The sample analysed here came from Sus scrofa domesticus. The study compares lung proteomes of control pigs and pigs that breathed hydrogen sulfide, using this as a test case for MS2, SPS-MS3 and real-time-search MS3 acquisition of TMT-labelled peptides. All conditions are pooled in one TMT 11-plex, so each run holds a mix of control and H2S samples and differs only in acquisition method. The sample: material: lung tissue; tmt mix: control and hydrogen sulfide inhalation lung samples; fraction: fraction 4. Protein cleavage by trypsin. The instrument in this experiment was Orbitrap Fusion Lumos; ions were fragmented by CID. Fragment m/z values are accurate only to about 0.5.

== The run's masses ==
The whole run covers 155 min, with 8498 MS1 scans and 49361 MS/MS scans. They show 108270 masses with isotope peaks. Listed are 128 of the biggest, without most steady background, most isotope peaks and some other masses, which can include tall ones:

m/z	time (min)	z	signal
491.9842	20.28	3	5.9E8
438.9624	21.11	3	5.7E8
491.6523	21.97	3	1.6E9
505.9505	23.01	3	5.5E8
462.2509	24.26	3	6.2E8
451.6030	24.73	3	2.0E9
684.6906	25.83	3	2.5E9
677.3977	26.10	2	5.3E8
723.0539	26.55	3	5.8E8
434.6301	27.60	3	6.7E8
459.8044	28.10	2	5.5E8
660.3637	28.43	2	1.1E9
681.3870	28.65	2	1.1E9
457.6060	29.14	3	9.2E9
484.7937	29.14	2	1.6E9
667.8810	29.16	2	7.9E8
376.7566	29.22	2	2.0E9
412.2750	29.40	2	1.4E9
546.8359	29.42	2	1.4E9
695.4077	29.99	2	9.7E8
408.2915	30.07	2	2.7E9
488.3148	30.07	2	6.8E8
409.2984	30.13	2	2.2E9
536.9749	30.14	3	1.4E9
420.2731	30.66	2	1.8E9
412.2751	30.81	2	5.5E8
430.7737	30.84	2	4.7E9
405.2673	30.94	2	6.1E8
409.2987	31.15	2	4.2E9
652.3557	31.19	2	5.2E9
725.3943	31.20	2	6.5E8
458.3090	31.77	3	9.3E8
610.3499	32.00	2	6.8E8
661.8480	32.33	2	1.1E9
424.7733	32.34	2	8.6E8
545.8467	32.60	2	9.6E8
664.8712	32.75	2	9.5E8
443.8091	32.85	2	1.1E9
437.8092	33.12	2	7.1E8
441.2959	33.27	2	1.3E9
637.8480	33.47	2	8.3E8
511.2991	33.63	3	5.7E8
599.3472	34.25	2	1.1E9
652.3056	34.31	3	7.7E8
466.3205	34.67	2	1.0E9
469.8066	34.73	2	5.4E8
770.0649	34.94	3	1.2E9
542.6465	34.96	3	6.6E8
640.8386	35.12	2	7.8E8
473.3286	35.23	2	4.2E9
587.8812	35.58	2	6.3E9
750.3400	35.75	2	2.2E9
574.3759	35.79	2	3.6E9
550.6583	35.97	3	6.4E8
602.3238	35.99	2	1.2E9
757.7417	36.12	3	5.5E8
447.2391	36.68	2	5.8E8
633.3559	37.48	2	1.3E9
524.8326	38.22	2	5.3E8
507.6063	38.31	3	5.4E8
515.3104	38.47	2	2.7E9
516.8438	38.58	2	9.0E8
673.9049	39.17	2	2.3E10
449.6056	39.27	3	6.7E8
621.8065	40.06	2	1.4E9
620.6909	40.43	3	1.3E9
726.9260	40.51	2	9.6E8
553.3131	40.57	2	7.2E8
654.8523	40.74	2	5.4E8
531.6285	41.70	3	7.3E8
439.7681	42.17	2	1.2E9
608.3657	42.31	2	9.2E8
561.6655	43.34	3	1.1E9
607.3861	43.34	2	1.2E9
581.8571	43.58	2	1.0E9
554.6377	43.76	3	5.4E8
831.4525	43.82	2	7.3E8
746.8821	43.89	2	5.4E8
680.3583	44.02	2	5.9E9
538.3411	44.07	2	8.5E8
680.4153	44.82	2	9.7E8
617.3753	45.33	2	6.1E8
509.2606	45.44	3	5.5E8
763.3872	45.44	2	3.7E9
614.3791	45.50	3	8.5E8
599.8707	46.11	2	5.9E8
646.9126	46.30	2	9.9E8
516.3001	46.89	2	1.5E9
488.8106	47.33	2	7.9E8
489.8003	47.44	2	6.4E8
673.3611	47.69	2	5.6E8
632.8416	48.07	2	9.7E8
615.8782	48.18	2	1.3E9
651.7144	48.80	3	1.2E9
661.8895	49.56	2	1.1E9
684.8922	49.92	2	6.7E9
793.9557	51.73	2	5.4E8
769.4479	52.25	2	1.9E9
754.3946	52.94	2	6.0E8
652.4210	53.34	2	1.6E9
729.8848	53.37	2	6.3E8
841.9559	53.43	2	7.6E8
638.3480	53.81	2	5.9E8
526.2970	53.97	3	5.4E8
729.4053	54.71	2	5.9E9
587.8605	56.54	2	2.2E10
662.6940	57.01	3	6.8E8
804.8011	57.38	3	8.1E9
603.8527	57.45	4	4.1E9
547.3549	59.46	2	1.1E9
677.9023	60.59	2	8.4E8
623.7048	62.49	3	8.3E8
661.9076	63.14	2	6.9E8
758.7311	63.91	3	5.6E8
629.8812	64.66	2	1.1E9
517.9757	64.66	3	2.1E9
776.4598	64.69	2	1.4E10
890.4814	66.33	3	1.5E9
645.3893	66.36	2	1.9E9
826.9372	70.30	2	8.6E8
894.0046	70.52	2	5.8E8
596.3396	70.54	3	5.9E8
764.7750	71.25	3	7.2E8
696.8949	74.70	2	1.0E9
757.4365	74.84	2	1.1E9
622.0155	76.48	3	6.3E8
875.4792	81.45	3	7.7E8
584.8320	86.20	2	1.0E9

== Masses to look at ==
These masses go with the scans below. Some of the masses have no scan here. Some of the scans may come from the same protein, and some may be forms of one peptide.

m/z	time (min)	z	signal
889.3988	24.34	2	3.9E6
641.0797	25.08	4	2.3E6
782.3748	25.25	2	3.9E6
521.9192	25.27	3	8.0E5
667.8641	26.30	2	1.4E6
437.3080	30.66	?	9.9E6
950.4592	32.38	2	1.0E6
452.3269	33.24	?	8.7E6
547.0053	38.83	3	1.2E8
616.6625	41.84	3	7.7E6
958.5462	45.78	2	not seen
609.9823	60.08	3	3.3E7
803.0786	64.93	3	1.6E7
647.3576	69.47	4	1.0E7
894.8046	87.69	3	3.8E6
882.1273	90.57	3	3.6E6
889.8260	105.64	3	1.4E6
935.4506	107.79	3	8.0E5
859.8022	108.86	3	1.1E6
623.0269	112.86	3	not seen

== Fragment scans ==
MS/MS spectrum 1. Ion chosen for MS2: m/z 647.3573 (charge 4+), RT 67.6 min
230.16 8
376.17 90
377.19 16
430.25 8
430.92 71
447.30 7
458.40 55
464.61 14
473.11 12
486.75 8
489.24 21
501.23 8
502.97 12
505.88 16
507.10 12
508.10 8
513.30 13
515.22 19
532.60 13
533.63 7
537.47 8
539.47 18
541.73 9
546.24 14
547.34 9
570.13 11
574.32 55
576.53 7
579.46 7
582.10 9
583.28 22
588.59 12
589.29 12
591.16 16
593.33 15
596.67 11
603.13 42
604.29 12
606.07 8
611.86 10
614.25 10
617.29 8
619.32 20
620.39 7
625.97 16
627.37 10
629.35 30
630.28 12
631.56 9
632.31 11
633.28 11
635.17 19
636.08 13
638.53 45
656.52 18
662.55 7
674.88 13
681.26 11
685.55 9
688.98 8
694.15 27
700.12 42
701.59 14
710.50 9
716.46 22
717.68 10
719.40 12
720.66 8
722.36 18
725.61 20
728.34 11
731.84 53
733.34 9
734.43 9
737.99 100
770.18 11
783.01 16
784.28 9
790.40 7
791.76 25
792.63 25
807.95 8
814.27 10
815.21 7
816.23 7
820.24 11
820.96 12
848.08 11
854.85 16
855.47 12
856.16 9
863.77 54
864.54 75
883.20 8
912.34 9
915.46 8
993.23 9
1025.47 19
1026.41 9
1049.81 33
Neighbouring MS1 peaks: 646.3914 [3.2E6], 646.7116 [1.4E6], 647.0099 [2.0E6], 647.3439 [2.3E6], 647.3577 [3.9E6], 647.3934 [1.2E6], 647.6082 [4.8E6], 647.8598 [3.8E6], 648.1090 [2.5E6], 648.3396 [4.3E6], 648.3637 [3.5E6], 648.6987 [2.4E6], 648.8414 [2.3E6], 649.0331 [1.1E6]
Fragment annotation:
y1	376.17
y2	489.24
y3	546.24
y6++	430.25
y17++	912.34
b3	513.30
b16++	807.95
b17++	864.54
b21++	1049.81
y1 isotope	377.19
Top hit: [TMT6plex]-GEPGPPGPYGPPGAPGIGQQGIK[TMT6plex] (0.85); alternatively something else (0.15)

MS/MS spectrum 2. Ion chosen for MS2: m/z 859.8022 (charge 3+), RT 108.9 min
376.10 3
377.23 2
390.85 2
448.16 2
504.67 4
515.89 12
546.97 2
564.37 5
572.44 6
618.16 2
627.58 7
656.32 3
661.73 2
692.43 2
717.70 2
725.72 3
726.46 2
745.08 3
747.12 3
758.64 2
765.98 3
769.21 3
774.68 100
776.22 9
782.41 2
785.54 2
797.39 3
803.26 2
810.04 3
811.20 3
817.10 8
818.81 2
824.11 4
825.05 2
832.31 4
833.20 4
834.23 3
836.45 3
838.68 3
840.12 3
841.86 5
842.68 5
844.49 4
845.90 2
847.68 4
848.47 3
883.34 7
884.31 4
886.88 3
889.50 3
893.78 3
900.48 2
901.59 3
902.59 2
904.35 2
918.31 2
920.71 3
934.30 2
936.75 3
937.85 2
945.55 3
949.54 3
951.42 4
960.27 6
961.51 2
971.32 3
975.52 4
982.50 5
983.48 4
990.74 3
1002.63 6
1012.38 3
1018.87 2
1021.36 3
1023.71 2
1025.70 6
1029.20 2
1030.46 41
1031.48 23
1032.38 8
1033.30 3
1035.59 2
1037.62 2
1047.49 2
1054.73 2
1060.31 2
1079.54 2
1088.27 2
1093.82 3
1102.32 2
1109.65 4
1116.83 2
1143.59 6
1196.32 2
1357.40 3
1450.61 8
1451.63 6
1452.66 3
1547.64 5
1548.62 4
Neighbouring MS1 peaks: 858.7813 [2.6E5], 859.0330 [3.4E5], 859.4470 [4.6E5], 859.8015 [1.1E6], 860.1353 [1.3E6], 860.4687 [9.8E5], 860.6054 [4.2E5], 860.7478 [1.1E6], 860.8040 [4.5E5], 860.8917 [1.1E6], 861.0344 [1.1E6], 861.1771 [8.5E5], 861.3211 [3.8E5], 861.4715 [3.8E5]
Fragment annotation:
y8	975.52
y10	1143.59
y13	1450.61
y14	1547.64
y14++	774.68
b4	656.32
b5	769.21
b6	883.34
b7	1030.46
b7++	515.89
b6 isotope	884.31
b7 isotope	1031.48
y13 isotope	1451.63
y14 isotope	1548.62
Top hit: [TMT6plex]-EPSLLNFPPPLPALSDLWDAR (0.90)

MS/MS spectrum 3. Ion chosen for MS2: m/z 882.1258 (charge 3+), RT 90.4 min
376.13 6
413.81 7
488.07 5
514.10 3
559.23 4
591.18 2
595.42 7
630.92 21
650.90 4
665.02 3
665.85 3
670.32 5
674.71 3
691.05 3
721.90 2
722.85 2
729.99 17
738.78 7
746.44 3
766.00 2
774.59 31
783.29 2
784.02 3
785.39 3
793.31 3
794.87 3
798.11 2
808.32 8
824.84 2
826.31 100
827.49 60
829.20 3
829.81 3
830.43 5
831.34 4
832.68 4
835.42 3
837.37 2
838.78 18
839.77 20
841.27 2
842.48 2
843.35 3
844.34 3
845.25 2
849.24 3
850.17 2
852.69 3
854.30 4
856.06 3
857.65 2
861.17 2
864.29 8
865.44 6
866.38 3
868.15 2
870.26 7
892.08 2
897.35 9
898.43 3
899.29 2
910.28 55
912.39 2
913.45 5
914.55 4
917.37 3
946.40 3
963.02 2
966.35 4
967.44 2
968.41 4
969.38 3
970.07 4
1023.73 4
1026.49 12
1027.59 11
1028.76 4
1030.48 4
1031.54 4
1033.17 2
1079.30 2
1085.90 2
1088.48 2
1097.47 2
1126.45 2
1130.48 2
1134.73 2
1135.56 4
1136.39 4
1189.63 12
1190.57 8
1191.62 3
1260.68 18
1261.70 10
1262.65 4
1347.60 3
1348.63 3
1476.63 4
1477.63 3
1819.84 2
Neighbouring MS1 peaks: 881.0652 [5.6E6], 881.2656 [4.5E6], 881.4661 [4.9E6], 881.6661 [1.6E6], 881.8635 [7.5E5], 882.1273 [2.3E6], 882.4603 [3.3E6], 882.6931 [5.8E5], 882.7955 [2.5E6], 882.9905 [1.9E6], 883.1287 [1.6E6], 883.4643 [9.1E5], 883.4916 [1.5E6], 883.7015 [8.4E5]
Fragment annotation:
y8	826.31
y9	897.35
y10	968.41
y11	1097.47
b4	670.32
b5	785.39
b6	913.45
b7	1026.49
b8	1189.63
b9	1260.68
b9++	630.92
b10	1347.60
b11	1476.63
b11++	738.78
b12++	774.59
b13++	838.78
b15++	910.28
y8-H2O	808.32
b11-H2O++	729.99
y8 isotope	827.49
y9 isotope	898.43
y10 isotope	969.38
b8 isotope	1190.57
b9 isotope	1261.70
b10 isotope	1348.63
b11 isotope	1477.63
Top hit: [TMT6plex]-LDVLDQLYASEAEAAPPGTLDAR (0.99)

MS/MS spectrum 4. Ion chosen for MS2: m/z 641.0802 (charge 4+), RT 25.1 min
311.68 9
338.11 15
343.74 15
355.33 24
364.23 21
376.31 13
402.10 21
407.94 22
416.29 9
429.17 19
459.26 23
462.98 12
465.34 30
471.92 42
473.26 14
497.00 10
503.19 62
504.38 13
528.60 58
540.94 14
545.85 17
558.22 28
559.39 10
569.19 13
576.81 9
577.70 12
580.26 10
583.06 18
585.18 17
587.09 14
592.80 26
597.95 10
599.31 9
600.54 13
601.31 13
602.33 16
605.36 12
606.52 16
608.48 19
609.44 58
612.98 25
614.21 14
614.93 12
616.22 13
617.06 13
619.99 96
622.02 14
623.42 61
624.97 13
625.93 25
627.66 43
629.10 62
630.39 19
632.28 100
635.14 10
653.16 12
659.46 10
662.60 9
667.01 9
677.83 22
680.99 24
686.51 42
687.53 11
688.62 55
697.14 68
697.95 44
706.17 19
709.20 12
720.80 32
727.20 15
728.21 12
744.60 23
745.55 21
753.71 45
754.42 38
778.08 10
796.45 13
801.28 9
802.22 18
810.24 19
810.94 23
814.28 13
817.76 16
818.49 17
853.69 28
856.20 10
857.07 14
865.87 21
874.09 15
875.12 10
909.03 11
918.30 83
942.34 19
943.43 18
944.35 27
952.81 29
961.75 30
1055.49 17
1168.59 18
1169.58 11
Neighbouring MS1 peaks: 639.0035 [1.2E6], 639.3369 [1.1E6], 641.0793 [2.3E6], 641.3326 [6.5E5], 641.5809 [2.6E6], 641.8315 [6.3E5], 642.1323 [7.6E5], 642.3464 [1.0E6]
Fragment annotation:
y4	402.10
y5	503.19
y7	727.20
y8	856.20
y10++	528.60
y11++	585.18
y12++	629.10
y13+++	465.34
b2	429.17
b3	558.22
b4	686.51
b5	814.28
b6	942.34
b8	1168.59
b13++	853.69
b14++	918.30
b15++	961.75
b17+++	720.80
b10++ or y13++	697.14
y14++ or b11++	753.71
y10 or b7	1055.49
y5 isotope	504.38
b3 isotope	559.39
b4 isotope	687.53
Top hit: [TMT6plex]-AQEQQQLIHSNQAESHTAVGR (0.99)

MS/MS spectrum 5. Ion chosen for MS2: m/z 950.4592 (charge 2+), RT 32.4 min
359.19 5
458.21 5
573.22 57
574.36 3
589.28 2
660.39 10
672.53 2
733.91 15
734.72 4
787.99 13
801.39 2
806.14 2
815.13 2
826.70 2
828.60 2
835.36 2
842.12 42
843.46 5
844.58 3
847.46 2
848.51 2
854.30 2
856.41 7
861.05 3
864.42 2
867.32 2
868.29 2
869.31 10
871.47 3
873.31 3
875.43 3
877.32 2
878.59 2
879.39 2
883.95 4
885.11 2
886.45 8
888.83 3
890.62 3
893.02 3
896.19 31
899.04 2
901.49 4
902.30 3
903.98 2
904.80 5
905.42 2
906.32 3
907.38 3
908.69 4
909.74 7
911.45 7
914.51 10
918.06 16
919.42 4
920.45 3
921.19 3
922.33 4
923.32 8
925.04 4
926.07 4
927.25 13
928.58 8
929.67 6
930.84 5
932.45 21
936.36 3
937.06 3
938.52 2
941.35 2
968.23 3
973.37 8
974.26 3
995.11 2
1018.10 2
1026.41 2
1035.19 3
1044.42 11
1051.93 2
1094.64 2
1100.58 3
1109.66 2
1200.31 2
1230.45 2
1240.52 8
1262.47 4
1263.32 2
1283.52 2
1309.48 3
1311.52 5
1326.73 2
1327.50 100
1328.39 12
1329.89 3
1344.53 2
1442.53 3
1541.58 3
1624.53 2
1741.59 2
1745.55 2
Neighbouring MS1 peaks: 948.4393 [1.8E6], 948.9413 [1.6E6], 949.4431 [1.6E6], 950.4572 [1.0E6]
Fragment annotation:
y5	589.28
y6	660.39
y9	973.37
y10	1044.42
y12	1230.45
y13	1327.50
y14	1442.53
y15	1541.58
b1	359.19
b2	458.21
b3	573.22
b6	856.41
b7	927.25
b10	1240.52
b11	1311.52
y10-H2O	1026.41
y13-H2O	1309.48
prec-H2O++	941.35
b3 isotope	574.36
y9 isotope	974.26
y13 isotope	1328.39
Top hit: [TMT6plex]-EVDPGEAPSEAPSETR (0.98)

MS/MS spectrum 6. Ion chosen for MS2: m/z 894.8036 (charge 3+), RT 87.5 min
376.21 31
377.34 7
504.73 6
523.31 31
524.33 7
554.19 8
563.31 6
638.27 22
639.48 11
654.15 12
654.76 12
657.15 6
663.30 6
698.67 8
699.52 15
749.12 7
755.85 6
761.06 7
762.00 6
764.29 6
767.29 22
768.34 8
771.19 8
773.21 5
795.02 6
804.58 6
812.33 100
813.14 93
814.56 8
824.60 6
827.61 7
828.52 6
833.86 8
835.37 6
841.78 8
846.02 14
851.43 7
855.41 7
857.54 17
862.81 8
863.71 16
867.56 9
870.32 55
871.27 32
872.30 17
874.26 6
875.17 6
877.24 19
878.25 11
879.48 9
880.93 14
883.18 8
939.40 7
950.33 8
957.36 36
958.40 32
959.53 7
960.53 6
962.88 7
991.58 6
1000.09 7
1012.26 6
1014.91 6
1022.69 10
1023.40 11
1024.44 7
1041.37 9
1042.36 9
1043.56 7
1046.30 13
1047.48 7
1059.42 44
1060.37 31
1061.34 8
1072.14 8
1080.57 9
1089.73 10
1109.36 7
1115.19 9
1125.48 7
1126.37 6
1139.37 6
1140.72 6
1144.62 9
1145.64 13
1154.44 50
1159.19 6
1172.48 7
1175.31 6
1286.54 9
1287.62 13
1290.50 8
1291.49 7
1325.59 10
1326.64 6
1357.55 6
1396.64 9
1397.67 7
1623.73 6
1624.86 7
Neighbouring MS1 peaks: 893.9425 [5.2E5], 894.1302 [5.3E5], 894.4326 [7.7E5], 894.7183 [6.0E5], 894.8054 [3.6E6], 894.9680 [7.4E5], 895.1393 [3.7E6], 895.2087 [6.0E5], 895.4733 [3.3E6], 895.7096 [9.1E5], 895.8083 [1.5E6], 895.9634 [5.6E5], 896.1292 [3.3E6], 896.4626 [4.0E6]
Fragment annotation:
y1	376.21
y2	523.31
y3	638.27
y4	767.29
y6	1059.42
y7	1172.48
y8	1286.54
y9	1357.55
y13++	863.71
b6	870.32
b7	957.36
b9	1125.48
b11	1325.59
b11++	663.30
b12	1396.64
b12++	698.67
b13++	755.85
b14	1623.73
b14++	812.33
b17++	1023.40
b18++	1080.57
b19++	1154.44
y6-H2O	1041.37
y6-NH3	1042.36
b7-H2O	939.40
b11-H2O++ or b11-NH3++	654.76
y1 isotope	377.34
y2 isotope	524.33
y4 isotope	768.34
b6 isotope	871.27
y6-NH3 isotope	1043.56
y6 isotope	1060.37
b11 isotope	1326.64
b12 isotope	1397.67
b14 isotope	1624.86
Top hit: [TMT6plex]-ANELNVSPASLANLYEEDFK[TMT6plex] (0.99)

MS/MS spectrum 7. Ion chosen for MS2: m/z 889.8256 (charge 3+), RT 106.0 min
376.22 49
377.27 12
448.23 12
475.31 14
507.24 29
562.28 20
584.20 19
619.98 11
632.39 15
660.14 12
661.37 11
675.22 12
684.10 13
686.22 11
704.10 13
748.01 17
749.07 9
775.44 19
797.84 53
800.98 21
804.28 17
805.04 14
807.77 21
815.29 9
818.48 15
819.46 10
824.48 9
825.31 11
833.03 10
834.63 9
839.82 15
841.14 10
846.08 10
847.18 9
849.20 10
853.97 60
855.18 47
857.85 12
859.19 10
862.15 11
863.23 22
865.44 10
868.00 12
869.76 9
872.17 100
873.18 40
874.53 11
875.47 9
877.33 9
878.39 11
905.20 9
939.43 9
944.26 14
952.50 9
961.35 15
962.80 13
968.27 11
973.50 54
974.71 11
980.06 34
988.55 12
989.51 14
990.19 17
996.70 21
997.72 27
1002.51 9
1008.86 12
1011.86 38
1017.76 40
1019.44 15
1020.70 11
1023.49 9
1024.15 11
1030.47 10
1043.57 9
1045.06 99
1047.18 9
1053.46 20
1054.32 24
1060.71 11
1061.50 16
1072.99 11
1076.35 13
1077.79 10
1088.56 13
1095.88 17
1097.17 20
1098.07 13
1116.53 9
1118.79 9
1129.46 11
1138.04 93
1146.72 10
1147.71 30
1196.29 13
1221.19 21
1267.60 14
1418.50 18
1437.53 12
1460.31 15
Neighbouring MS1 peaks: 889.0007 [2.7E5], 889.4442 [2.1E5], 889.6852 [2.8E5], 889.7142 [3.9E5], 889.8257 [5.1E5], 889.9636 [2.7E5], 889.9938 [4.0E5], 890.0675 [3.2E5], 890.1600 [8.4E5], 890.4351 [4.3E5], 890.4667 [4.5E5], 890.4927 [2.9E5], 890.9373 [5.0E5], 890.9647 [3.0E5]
Fragment annotation:
y1	376.22
y2	475.31
y3	562.28
y4	675.22
y7	961.35
y8	1060.71
y15++	872.17
y17++	996.70
y18++	1045.06
b11	1437.53
b12++	748.01
b13++	804.28
b14++	853.97
b19++	1097.17
b20++	1146.72
b7 or b18++	1053.46
y1 isotope	377.27
Top hit: [TMT6plex]-SFDPFTEGIVDGIVANTLSVK[TMT6plex] (0.99)

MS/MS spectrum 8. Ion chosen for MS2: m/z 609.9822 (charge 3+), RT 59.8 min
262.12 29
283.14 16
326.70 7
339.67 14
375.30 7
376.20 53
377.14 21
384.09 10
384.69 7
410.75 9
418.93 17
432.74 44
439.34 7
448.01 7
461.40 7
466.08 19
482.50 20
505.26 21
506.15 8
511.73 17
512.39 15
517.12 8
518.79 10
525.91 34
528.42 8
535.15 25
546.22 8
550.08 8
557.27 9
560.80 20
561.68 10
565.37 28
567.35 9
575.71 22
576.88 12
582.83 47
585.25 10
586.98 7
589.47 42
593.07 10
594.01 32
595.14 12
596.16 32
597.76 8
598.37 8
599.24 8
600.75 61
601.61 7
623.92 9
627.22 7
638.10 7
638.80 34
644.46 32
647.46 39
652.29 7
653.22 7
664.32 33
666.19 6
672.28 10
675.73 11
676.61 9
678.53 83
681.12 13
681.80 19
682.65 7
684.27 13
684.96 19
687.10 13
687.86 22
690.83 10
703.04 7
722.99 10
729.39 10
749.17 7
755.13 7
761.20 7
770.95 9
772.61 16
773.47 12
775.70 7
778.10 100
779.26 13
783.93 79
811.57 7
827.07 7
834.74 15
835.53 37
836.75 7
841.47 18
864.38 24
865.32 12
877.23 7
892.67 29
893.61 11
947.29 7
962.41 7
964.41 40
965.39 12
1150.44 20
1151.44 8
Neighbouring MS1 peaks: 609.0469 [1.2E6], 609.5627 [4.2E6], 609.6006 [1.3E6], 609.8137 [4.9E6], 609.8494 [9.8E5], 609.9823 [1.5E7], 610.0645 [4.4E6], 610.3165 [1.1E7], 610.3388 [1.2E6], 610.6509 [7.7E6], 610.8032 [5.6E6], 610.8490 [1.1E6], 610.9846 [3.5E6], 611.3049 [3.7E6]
Fragment annotation:
y2	262.12
y5	535.15
y6	664.32
y7	778.10
y8	964.41
y9	1150.44
y9++	575.71
b2	466.08
b3	565.37
b3++	283.14
b4	678.53
b4++	339.67
b5	864.38
b5++	432.74
b6++	525.91
b7++	582.83
b8++	647.46
b9++	690.83
b11++	783.93
y11++ or b9-H2O++	681.80
y7 isotope	779.26
b5 isotope	865.32
y8 isotope	965.39
y9 isotope	1151.44
Top hit: [TMT6plex]-VHVLWWNESADSR (0.99)

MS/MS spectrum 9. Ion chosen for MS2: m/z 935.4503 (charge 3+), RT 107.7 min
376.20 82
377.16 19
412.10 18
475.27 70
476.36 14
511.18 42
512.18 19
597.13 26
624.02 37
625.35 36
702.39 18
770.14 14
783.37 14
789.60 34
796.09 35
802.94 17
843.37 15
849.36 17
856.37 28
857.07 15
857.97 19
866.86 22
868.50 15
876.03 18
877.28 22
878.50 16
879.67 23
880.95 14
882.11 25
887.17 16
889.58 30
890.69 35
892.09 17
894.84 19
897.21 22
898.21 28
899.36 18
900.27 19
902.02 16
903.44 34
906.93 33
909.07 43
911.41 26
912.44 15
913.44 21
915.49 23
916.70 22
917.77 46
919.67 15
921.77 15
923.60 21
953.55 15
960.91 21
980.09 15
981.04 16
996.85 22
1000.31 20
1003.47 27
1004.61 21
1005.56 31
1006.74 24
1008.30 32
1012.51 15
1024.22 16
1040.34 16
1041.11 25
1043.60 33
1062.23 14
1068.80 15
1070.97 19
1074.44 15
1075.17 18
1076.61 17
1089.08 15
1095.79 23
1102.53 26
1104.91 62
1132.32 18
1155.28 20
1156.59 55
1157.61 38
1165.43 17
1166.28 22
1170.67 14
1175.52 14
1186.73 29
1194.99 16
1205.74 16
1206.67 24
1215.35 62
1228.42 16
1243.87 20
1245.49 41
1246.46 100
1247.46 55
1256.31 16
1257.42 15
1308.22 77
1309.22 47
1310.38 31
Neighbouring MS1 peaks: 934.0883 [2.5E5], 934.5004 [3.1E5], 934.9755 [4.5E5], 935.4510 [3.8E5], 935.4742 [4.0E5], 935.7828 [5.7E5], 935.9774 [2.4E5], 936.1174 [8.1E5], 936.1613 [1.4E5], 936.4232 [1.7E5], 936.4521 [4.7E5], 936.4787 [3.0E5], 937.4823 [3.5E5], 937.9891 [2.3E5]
Fragment annotation:
y1	376.20
y2	475.27
y4	702.39
y5	789.60
y18++	1104.91
y20++	1243.87
y21++	1308.22
b4	597.13
b6	796.09
b7	897.21
b9	1155.28
b10	1256.31
b20++	1165.43
b21++	1215.35
b20-H2O++	1156.59
b17++ or b8-H2O	1008.30
y1 isotope	377.16
y2 isotope	476.36
b10 isotope	1257.42
Top hit: [Acetyl]-M[Oxidation]EDYQATEETAFVVDEVSNIVK[TMT6plex] (0.99)

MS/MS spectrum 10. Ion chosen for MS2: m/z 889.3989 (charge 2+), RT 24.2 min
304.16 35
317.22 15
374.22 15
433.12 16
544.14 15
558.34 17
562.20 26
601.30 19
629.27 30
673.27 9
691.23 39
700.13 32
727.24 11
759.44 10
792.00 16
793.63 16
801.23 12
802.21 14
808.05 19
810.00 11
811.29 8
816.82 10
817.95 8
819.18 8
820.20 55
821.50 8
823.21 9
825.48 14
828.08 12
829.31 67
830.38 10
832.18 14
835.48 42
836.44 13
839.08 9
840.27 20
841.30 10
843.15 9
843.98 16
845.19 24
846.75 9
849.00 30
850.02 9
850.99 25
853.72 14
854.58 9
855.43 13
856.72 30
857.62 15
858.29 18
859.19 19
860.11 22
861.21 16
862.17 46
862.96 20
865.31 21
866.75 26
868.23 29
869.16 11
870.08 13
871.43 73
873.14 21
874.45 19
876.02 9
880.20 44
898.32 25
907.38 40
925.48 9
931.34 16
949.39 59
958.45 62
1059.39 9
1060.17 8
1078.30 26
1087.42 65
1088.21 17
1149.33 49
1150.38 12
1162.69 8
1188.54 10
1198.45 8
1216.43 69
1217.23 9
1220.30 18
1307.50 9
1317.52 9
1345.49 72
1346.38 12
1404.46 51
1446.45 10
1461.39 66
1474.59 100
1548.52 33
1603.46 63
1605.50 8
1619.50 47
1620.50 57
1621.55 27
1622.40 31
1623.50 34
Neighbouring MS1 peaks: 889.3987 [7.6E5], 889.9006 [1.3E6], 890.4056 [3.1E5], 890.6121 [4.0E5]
Fragment annotation:
y2	304.16
y3	433.12
y4	562.20
y5	691.23
y6	820.20
y7	949.39
y8	1078.30
y9	1149.33
y10	1220.30
y11	1307.50
y12	1404.46
y13	1461.39
b1	317.22
b2	374.22
b4	558.34
b5	629.27
b6	700.13
b7	829.31
b8	958.45
b9	1087.42
b10	1216.43
b11	1345.49
b12	1474.59
b13	1603.46
y4-H2O	544.14
y6-H2O	802.21
b7-H2O	811.29
b10-H2O	1198.45
a5	601.30
a9	1059.39
a11	1317.52
prec-H2O++	880.20
b7 isotope	830.38
y9 isotope	1150.38
b11 isotope	1346.38
Top hit: [TMT6plex]-SGPSAAEEEEEEER (0.99)

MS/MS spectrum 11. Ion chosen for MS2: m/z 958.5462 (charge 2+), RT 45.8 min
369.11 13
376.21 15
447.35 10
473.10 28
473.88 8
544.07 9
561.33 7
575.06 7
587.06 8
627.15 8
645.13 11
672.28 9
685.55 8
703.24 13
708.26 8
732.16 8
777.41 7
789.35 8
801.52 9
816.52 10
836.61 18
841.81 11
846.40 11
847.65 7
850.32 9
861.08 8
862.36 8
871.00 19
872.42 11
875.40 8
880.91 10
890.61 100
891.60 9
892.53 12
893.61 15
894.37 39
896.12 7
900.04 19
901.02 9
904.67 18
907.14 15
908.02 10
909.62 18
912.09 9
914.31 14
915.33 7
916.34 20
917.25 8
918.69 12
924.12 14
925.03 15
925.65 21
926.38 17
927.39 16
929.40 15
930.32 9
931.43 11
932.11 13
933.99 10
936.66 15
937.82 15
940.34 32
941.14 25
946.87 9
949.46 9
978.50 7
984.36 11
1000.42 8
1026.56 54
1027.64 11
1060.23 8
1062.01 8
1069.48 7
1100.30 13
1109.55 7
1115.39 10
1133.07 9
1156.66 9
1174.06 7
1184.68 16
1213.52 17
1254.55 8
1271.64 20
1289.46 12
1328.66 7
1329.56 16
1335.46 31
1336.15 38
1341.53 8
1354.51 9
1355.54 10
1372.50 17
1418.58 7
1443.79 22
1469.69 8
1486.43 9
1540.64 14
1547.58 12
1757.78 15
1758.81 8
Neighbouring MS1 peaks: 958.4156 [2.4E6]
Fragment annotation:
y1	376.21
y2	447.35
y4	703.24
y5	816.52
y6	929.40
y7	1026.56
y9	1184.68
y10	1271.64
y12	1443.79
b2	473.10
b3	544.07
b4	645.13
b5	732.16
b6	789.35
b10	1213.52
b11	1341.53
b12	1469.69
b13	1540.64
y8-H2O	1109.55
y10-NH3	1254.55
b4-H2O	627.15
b7-H2O	872.42
a7	862.36
prec-H2O++	949.46
y6 isotope	930.32
y7 isotope	1027.64
Top hit: [TMT6plex]-QDATSGTPLLQQAK[TMT6plex] (0.99)

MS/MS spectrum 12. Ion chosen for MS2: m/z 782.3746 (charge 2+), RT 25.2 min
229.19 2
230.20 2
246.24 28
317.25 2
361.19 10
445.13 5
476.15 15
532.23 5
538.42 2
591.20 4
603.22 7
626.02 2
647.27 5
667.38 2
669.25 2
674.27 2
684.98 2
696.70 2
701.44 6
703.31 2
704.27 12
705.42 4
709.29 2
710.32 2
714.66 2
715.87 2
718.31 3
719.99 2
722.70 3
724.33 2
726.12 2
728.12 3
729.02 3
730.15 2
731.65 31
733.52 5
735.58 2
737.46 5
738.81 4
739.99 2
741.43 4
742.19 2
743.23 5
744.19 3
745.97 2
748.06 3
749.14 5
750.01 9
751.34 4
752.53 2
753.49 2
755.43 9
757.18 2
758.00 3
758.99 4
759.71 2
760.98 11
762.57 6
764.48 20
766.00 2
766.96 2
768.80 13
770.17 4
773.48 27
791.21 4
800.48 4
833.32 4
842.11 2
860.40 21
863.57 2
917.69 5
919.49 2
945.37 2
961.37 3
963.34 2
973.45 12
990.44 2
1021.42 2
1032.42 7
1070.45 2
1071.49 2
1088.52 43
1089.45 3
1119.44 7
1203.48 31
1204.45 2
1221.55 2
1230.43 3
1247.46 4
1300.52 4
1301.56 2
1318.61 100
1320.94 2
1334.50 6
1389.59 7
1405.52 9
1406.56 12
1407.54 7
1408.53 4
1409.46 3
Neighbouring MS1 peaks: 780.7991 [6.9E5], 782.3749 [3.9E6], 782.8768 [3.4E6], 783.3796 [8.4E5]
Fragment annotation:
y2	246.24
y3	361.19
y4	476.15
y5	591.20
y6	704.27
y7	833.32
y8	961.37
y9	1032.42
y10	1119.44
y11	1247.46
b1	317.25
b2	445.13
b3	532.23
b4	603.22
b6	860.40
b7	973.45
b8	1088.52
b9	1203.48
b10	1318.61
b11	1389.59
y11-NH3	1230.43
b8-H2O	1070.45
b10-H2O	1300.52
prec-H2O++	773.48
y6 isotope	705.42
b8 isotope	1089.45
b9 isotope	1204.45
Top hit: [TMT6plex]-SQSAQELDDDAR (0.99)

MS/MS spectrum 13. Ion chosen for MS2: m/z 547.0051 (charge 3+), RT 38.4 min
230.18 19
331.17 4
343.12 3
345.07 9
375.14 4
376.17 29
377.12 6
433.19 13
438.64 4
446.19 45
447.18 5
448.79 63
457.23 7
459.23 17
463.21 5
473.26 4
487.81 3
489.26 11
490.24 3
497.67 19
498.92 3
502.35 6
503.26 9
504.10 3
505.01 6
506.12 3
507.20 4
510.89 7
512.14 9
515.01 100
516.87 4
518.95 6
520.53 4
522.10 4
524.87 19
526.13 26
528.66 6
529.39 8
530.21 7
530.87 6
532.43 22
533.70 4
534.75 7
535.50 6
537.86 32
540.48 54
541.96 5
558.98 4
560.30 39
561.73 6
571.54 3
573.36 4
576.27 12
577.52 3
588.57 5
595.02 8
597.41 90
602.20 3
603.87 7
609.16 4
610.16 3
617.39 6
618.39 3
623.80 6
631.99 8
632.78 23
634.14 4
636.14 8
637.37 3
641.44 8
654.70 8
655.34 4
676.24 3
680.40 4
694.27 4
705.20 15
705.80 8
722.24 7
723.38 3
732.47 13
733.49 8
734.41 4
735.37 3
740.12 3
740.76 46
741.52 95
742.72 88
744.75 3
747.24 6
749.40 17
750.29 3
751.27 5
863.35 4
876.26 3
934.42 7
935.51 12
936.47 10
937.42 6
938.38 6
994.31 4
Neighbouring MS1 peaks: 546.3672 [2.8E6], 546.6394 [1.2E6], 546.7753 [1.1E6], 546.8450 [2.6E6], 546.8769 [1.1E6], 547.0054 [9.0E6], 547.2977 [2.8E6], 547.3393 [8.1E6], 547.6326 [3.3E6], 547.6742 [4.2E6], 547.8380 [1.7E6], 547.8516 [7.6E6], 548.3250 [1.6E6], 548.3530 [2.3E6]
Fragment annotation:
y1	376.17
y2	463.21
y3	560.30
y4++	459.23
y6++	597.41
b1	331.17
b2	446.19
b5++	540.48
b7++	632.78
y1 isotope	377.12
b2 isotope	447.18
Top hit: [TMT6plex]-TDYLK[TMT6plex]PSK[TMT6plex] (0.99)

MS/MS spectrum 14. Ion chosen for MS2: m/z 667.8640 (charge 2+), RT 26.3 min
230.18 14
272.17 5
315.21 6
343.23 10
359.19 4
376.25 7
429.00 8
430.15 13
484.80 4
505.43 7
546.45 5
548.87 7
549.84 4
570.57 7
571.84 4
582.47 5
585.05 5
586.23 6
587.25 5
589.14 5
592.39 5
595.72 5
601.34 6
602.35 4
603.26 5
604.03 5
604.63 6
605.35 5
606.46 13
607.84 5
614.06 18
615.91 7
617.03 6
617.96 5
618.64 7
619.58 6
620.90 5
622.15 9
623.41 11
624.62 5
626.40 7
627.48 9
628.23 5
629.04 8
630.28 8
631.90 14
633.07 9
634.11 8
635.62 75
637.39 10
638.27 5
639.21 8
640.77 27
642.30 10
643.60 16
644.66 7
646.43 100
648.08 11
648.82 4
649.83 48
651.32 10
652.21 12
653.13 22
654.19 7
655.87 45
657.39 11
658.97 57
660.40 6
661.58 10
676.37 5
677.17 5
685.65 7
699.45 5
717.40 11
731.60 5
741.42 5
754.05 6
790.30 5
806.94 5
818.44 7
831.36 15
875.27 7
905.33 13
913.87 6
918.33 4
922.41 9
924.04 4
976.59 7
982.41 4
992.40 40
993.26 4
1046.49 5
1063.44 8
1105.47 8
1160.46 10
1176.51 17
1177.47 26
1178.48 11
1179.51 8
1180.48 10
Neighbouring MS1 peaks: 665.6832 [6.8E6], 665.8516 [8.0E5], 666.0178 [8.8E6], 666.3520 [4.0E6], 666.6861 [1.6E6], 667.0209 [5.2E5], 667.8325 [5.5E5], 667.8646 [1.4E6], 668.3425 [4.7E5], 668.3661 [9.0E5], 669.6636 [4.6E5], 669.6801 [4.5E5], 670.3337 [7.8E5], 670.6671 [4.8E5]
Fragment annotation:
y8	905.33
y9	992.40
b1	343.23
b2	430.15
b5	717.40
b6	831.36
b7	918.33
b8	1046.49
b9	1160.46
b4-H2O	586.23
a1	315.21
prec-H2O++	658.97
y9 isotope	993.26
Top hit: [TMT6plex]-ISSSINSQNR (0.99)

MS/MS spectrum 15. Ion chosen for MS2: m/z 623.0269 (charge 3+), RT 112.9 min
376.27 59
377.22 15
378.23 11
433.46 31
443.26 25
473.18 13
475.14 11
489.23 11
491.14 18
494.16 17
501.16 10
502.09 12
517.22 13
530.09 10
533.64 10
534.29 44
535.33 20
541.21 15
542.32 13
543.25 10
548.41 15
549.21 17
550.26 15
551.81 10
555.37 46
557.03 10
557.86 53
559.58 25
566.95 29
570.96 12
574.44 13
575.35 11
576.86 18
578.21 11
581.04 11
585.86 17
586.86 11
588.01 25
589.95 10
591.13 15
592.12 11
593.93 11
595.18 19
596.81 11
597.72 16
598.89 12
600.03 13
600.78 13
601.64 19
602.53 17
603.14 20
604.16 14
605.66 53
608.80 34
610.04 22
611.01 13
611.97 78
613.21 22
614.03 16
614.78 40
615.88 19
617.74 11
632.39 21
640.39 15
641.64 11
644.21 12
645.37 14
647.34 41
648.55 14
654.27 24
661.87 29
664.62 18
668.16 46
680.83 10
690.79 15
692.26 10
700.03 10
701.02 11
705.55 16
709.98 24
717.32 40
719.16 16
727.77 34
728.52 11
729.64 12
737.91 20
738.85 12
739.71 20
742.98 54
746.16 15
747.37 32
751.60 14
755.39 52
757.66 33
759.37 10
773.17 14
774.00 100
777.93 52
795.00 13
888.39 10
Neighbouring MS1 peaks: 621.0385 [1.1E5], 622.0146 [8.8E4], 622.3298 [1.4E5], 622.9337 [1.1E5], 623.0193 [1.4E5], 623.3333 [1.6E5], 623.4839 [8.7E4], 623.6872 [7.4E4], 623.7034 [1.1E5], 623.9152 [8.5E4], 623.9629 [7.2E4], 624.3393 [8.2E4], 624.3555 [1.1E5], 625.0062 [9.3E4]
Fragment annotation: none
Top hit: no reliable match

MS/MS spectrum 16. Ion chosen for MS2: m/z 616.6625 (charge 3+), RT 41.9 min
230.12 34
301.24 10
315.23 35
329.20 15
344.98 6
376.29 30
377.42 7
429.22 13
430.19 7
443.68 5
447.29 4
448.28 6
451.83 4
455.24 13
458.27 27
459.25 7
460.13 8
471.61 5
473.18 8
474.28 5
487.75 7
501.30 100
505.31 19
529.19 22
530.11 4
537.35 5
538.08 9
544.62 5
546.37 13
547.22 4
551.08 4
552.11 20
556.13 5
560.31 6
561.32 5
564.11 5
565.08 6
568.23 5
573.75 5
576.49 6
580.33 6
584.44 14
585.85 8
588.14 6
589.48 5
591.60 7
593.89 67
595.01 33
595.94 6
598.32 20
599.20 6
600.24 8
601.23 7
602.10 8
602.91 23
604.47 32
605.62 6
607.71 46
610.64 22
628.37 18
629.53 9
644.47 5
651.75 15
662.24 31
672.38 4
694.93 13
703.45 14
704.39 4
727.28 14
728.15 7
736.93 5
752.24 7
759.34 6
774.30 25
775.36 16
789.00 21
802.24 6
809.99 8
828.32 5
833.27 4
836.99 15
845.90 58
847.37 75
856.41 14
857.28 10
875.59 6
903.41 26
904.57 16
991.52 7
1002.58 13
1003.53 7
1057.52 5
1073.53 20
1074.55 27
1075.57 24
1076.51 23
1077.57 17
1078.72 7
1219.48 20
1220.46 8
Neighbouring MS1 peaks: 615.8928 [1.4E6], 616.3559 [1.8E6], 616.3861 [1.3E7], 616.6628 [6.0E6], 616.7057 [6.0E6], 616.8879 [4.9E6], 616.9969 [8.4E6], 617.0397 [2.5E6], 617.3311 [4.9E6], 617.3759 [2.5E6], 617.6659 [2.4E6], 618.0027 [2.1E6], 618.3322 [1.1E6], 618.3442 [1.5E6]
Fragment annotation:
y3++	315.23
y7	1073.53
y7++	537.35
y8++	593.89
y9++	651.75
y10++	694.93
b2	460.13
b4	662.24
b7	991.52
b9	1219.48
b10++	789.00
y4-NH3	727.28
b3-H2O	529.19
b3-H2O isotope	530.11
y4-NH3 isotope	728.15
b9 isotope	1220.46
Top hit: [TMT6plex]-DDSDLSELDK[TMT6plex]PR (0.99)

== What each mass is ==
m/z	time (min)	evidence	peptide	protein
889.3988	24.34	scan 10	[TMT6plex]-SGPSAAEEEEEEER	Sister chromatid cohesion protein PDS5 homolog B isoform X3 (A0A480V0N4)
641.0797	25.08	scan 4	[TMT6plex]-AQEQQQLIHSNQAESHTAVGR	MMRN1
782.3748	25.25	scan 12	[TMT6plex]-SQSAQELDDDAR	PIEZO1
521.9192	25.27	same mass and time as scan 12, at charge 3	[TMT6plex]-SQSAQELDDDAR	PIEZO1
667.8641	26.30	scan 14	[TMT6plex]-ISSSINSQNR	MAN2A1
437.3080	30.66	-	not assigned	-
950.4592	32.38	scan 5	[TMT6plex]-EVDPGEAPSEAPSETR	PLCB1
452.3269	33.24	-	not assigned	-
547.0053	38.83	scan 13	[TMT6plex]-TDYLK[TMT6plex]PSK[TMT6plex]	Protein NipSnap homolog 3A isoform 1 (A0A4X1VE34)
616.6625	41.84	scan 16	[TMT6plex]-DDSDLSELDK[TMT6plex]PR	Sister chromatid cohesion protein PDS5 homolog B isoform X3 (A0A480V0N4)
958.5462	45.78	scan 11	[TMT6plex]-QDATSGTPLLQQAK[TMT6plex]	PIEZO1
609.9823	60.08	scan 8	[TMT6plex]-VHVLWWNESADSR	Protein NipSnap homolog 3A isoform 1 (A0A4X1VE34)
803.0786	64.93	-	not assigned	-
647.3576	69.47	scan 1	[TMT6plex]-GEPGPPGPYGPPGAPGIGQQGIK[TMT6plex]	-
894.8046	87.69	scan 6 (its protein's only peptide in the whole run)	[TMT6plex]-ANELNVSPASLANLYEEDFK[TMT6plex]	CARS2 (rests on one peptide)
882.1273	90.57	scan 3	[TMT6plex]-LDVLDQLYASEAEAAPPGTLDAR	PIEZO1
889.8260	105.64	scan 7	[TMT6plex]-SFDPFTEGIVDGIVANTLSVK[TMT6plex]	PLCB1
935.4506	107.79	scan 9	[Acetyl]-M[Oxidation]EDYQATEETAFVVDEVSNIVK[TMT6plex]	DYNLT1
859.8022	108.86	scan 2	[TMT6plex]-EPSLLNFPPPLPALSDLWDAR	Delta(14)-sterol reductase LBR (A0A8D1YCS2)
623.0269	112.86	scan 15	not assigned	-

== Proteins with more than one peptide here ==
- Scans 3, 11 and 12: 3 peptides of Piezo type mechanosensitive ion channel component 1 (Er blood group) (PIEZO1, A0A4X1TAL4). These scans cover residues 309-320, 893-906 and 1704-1726 of its 2655 residues.
- Scans 5 and 7: 2 peptides of 1-phosphatidylinositol 4,5-bisphosphate phosphodiesterase (PLCB1, A0A4X1UKU8). These scans cover residues 661-681 and 841-856 of its 1216 residues.
- Scans 8 and 13: 2 peptides of Protein NipSnap homolog 3A isoform 1 (A0A4X1VE34). These scans cover residues 41-48 and 194-206 of its 247 residues.
- Scans 10 and 16: 2 peptides of Sister chromatid cohesion protein PDS5 homolog B isoform X3 (A0A480V0N4). These scans cover residues 1202-1213 and 1317-1330 of its 1446 residues.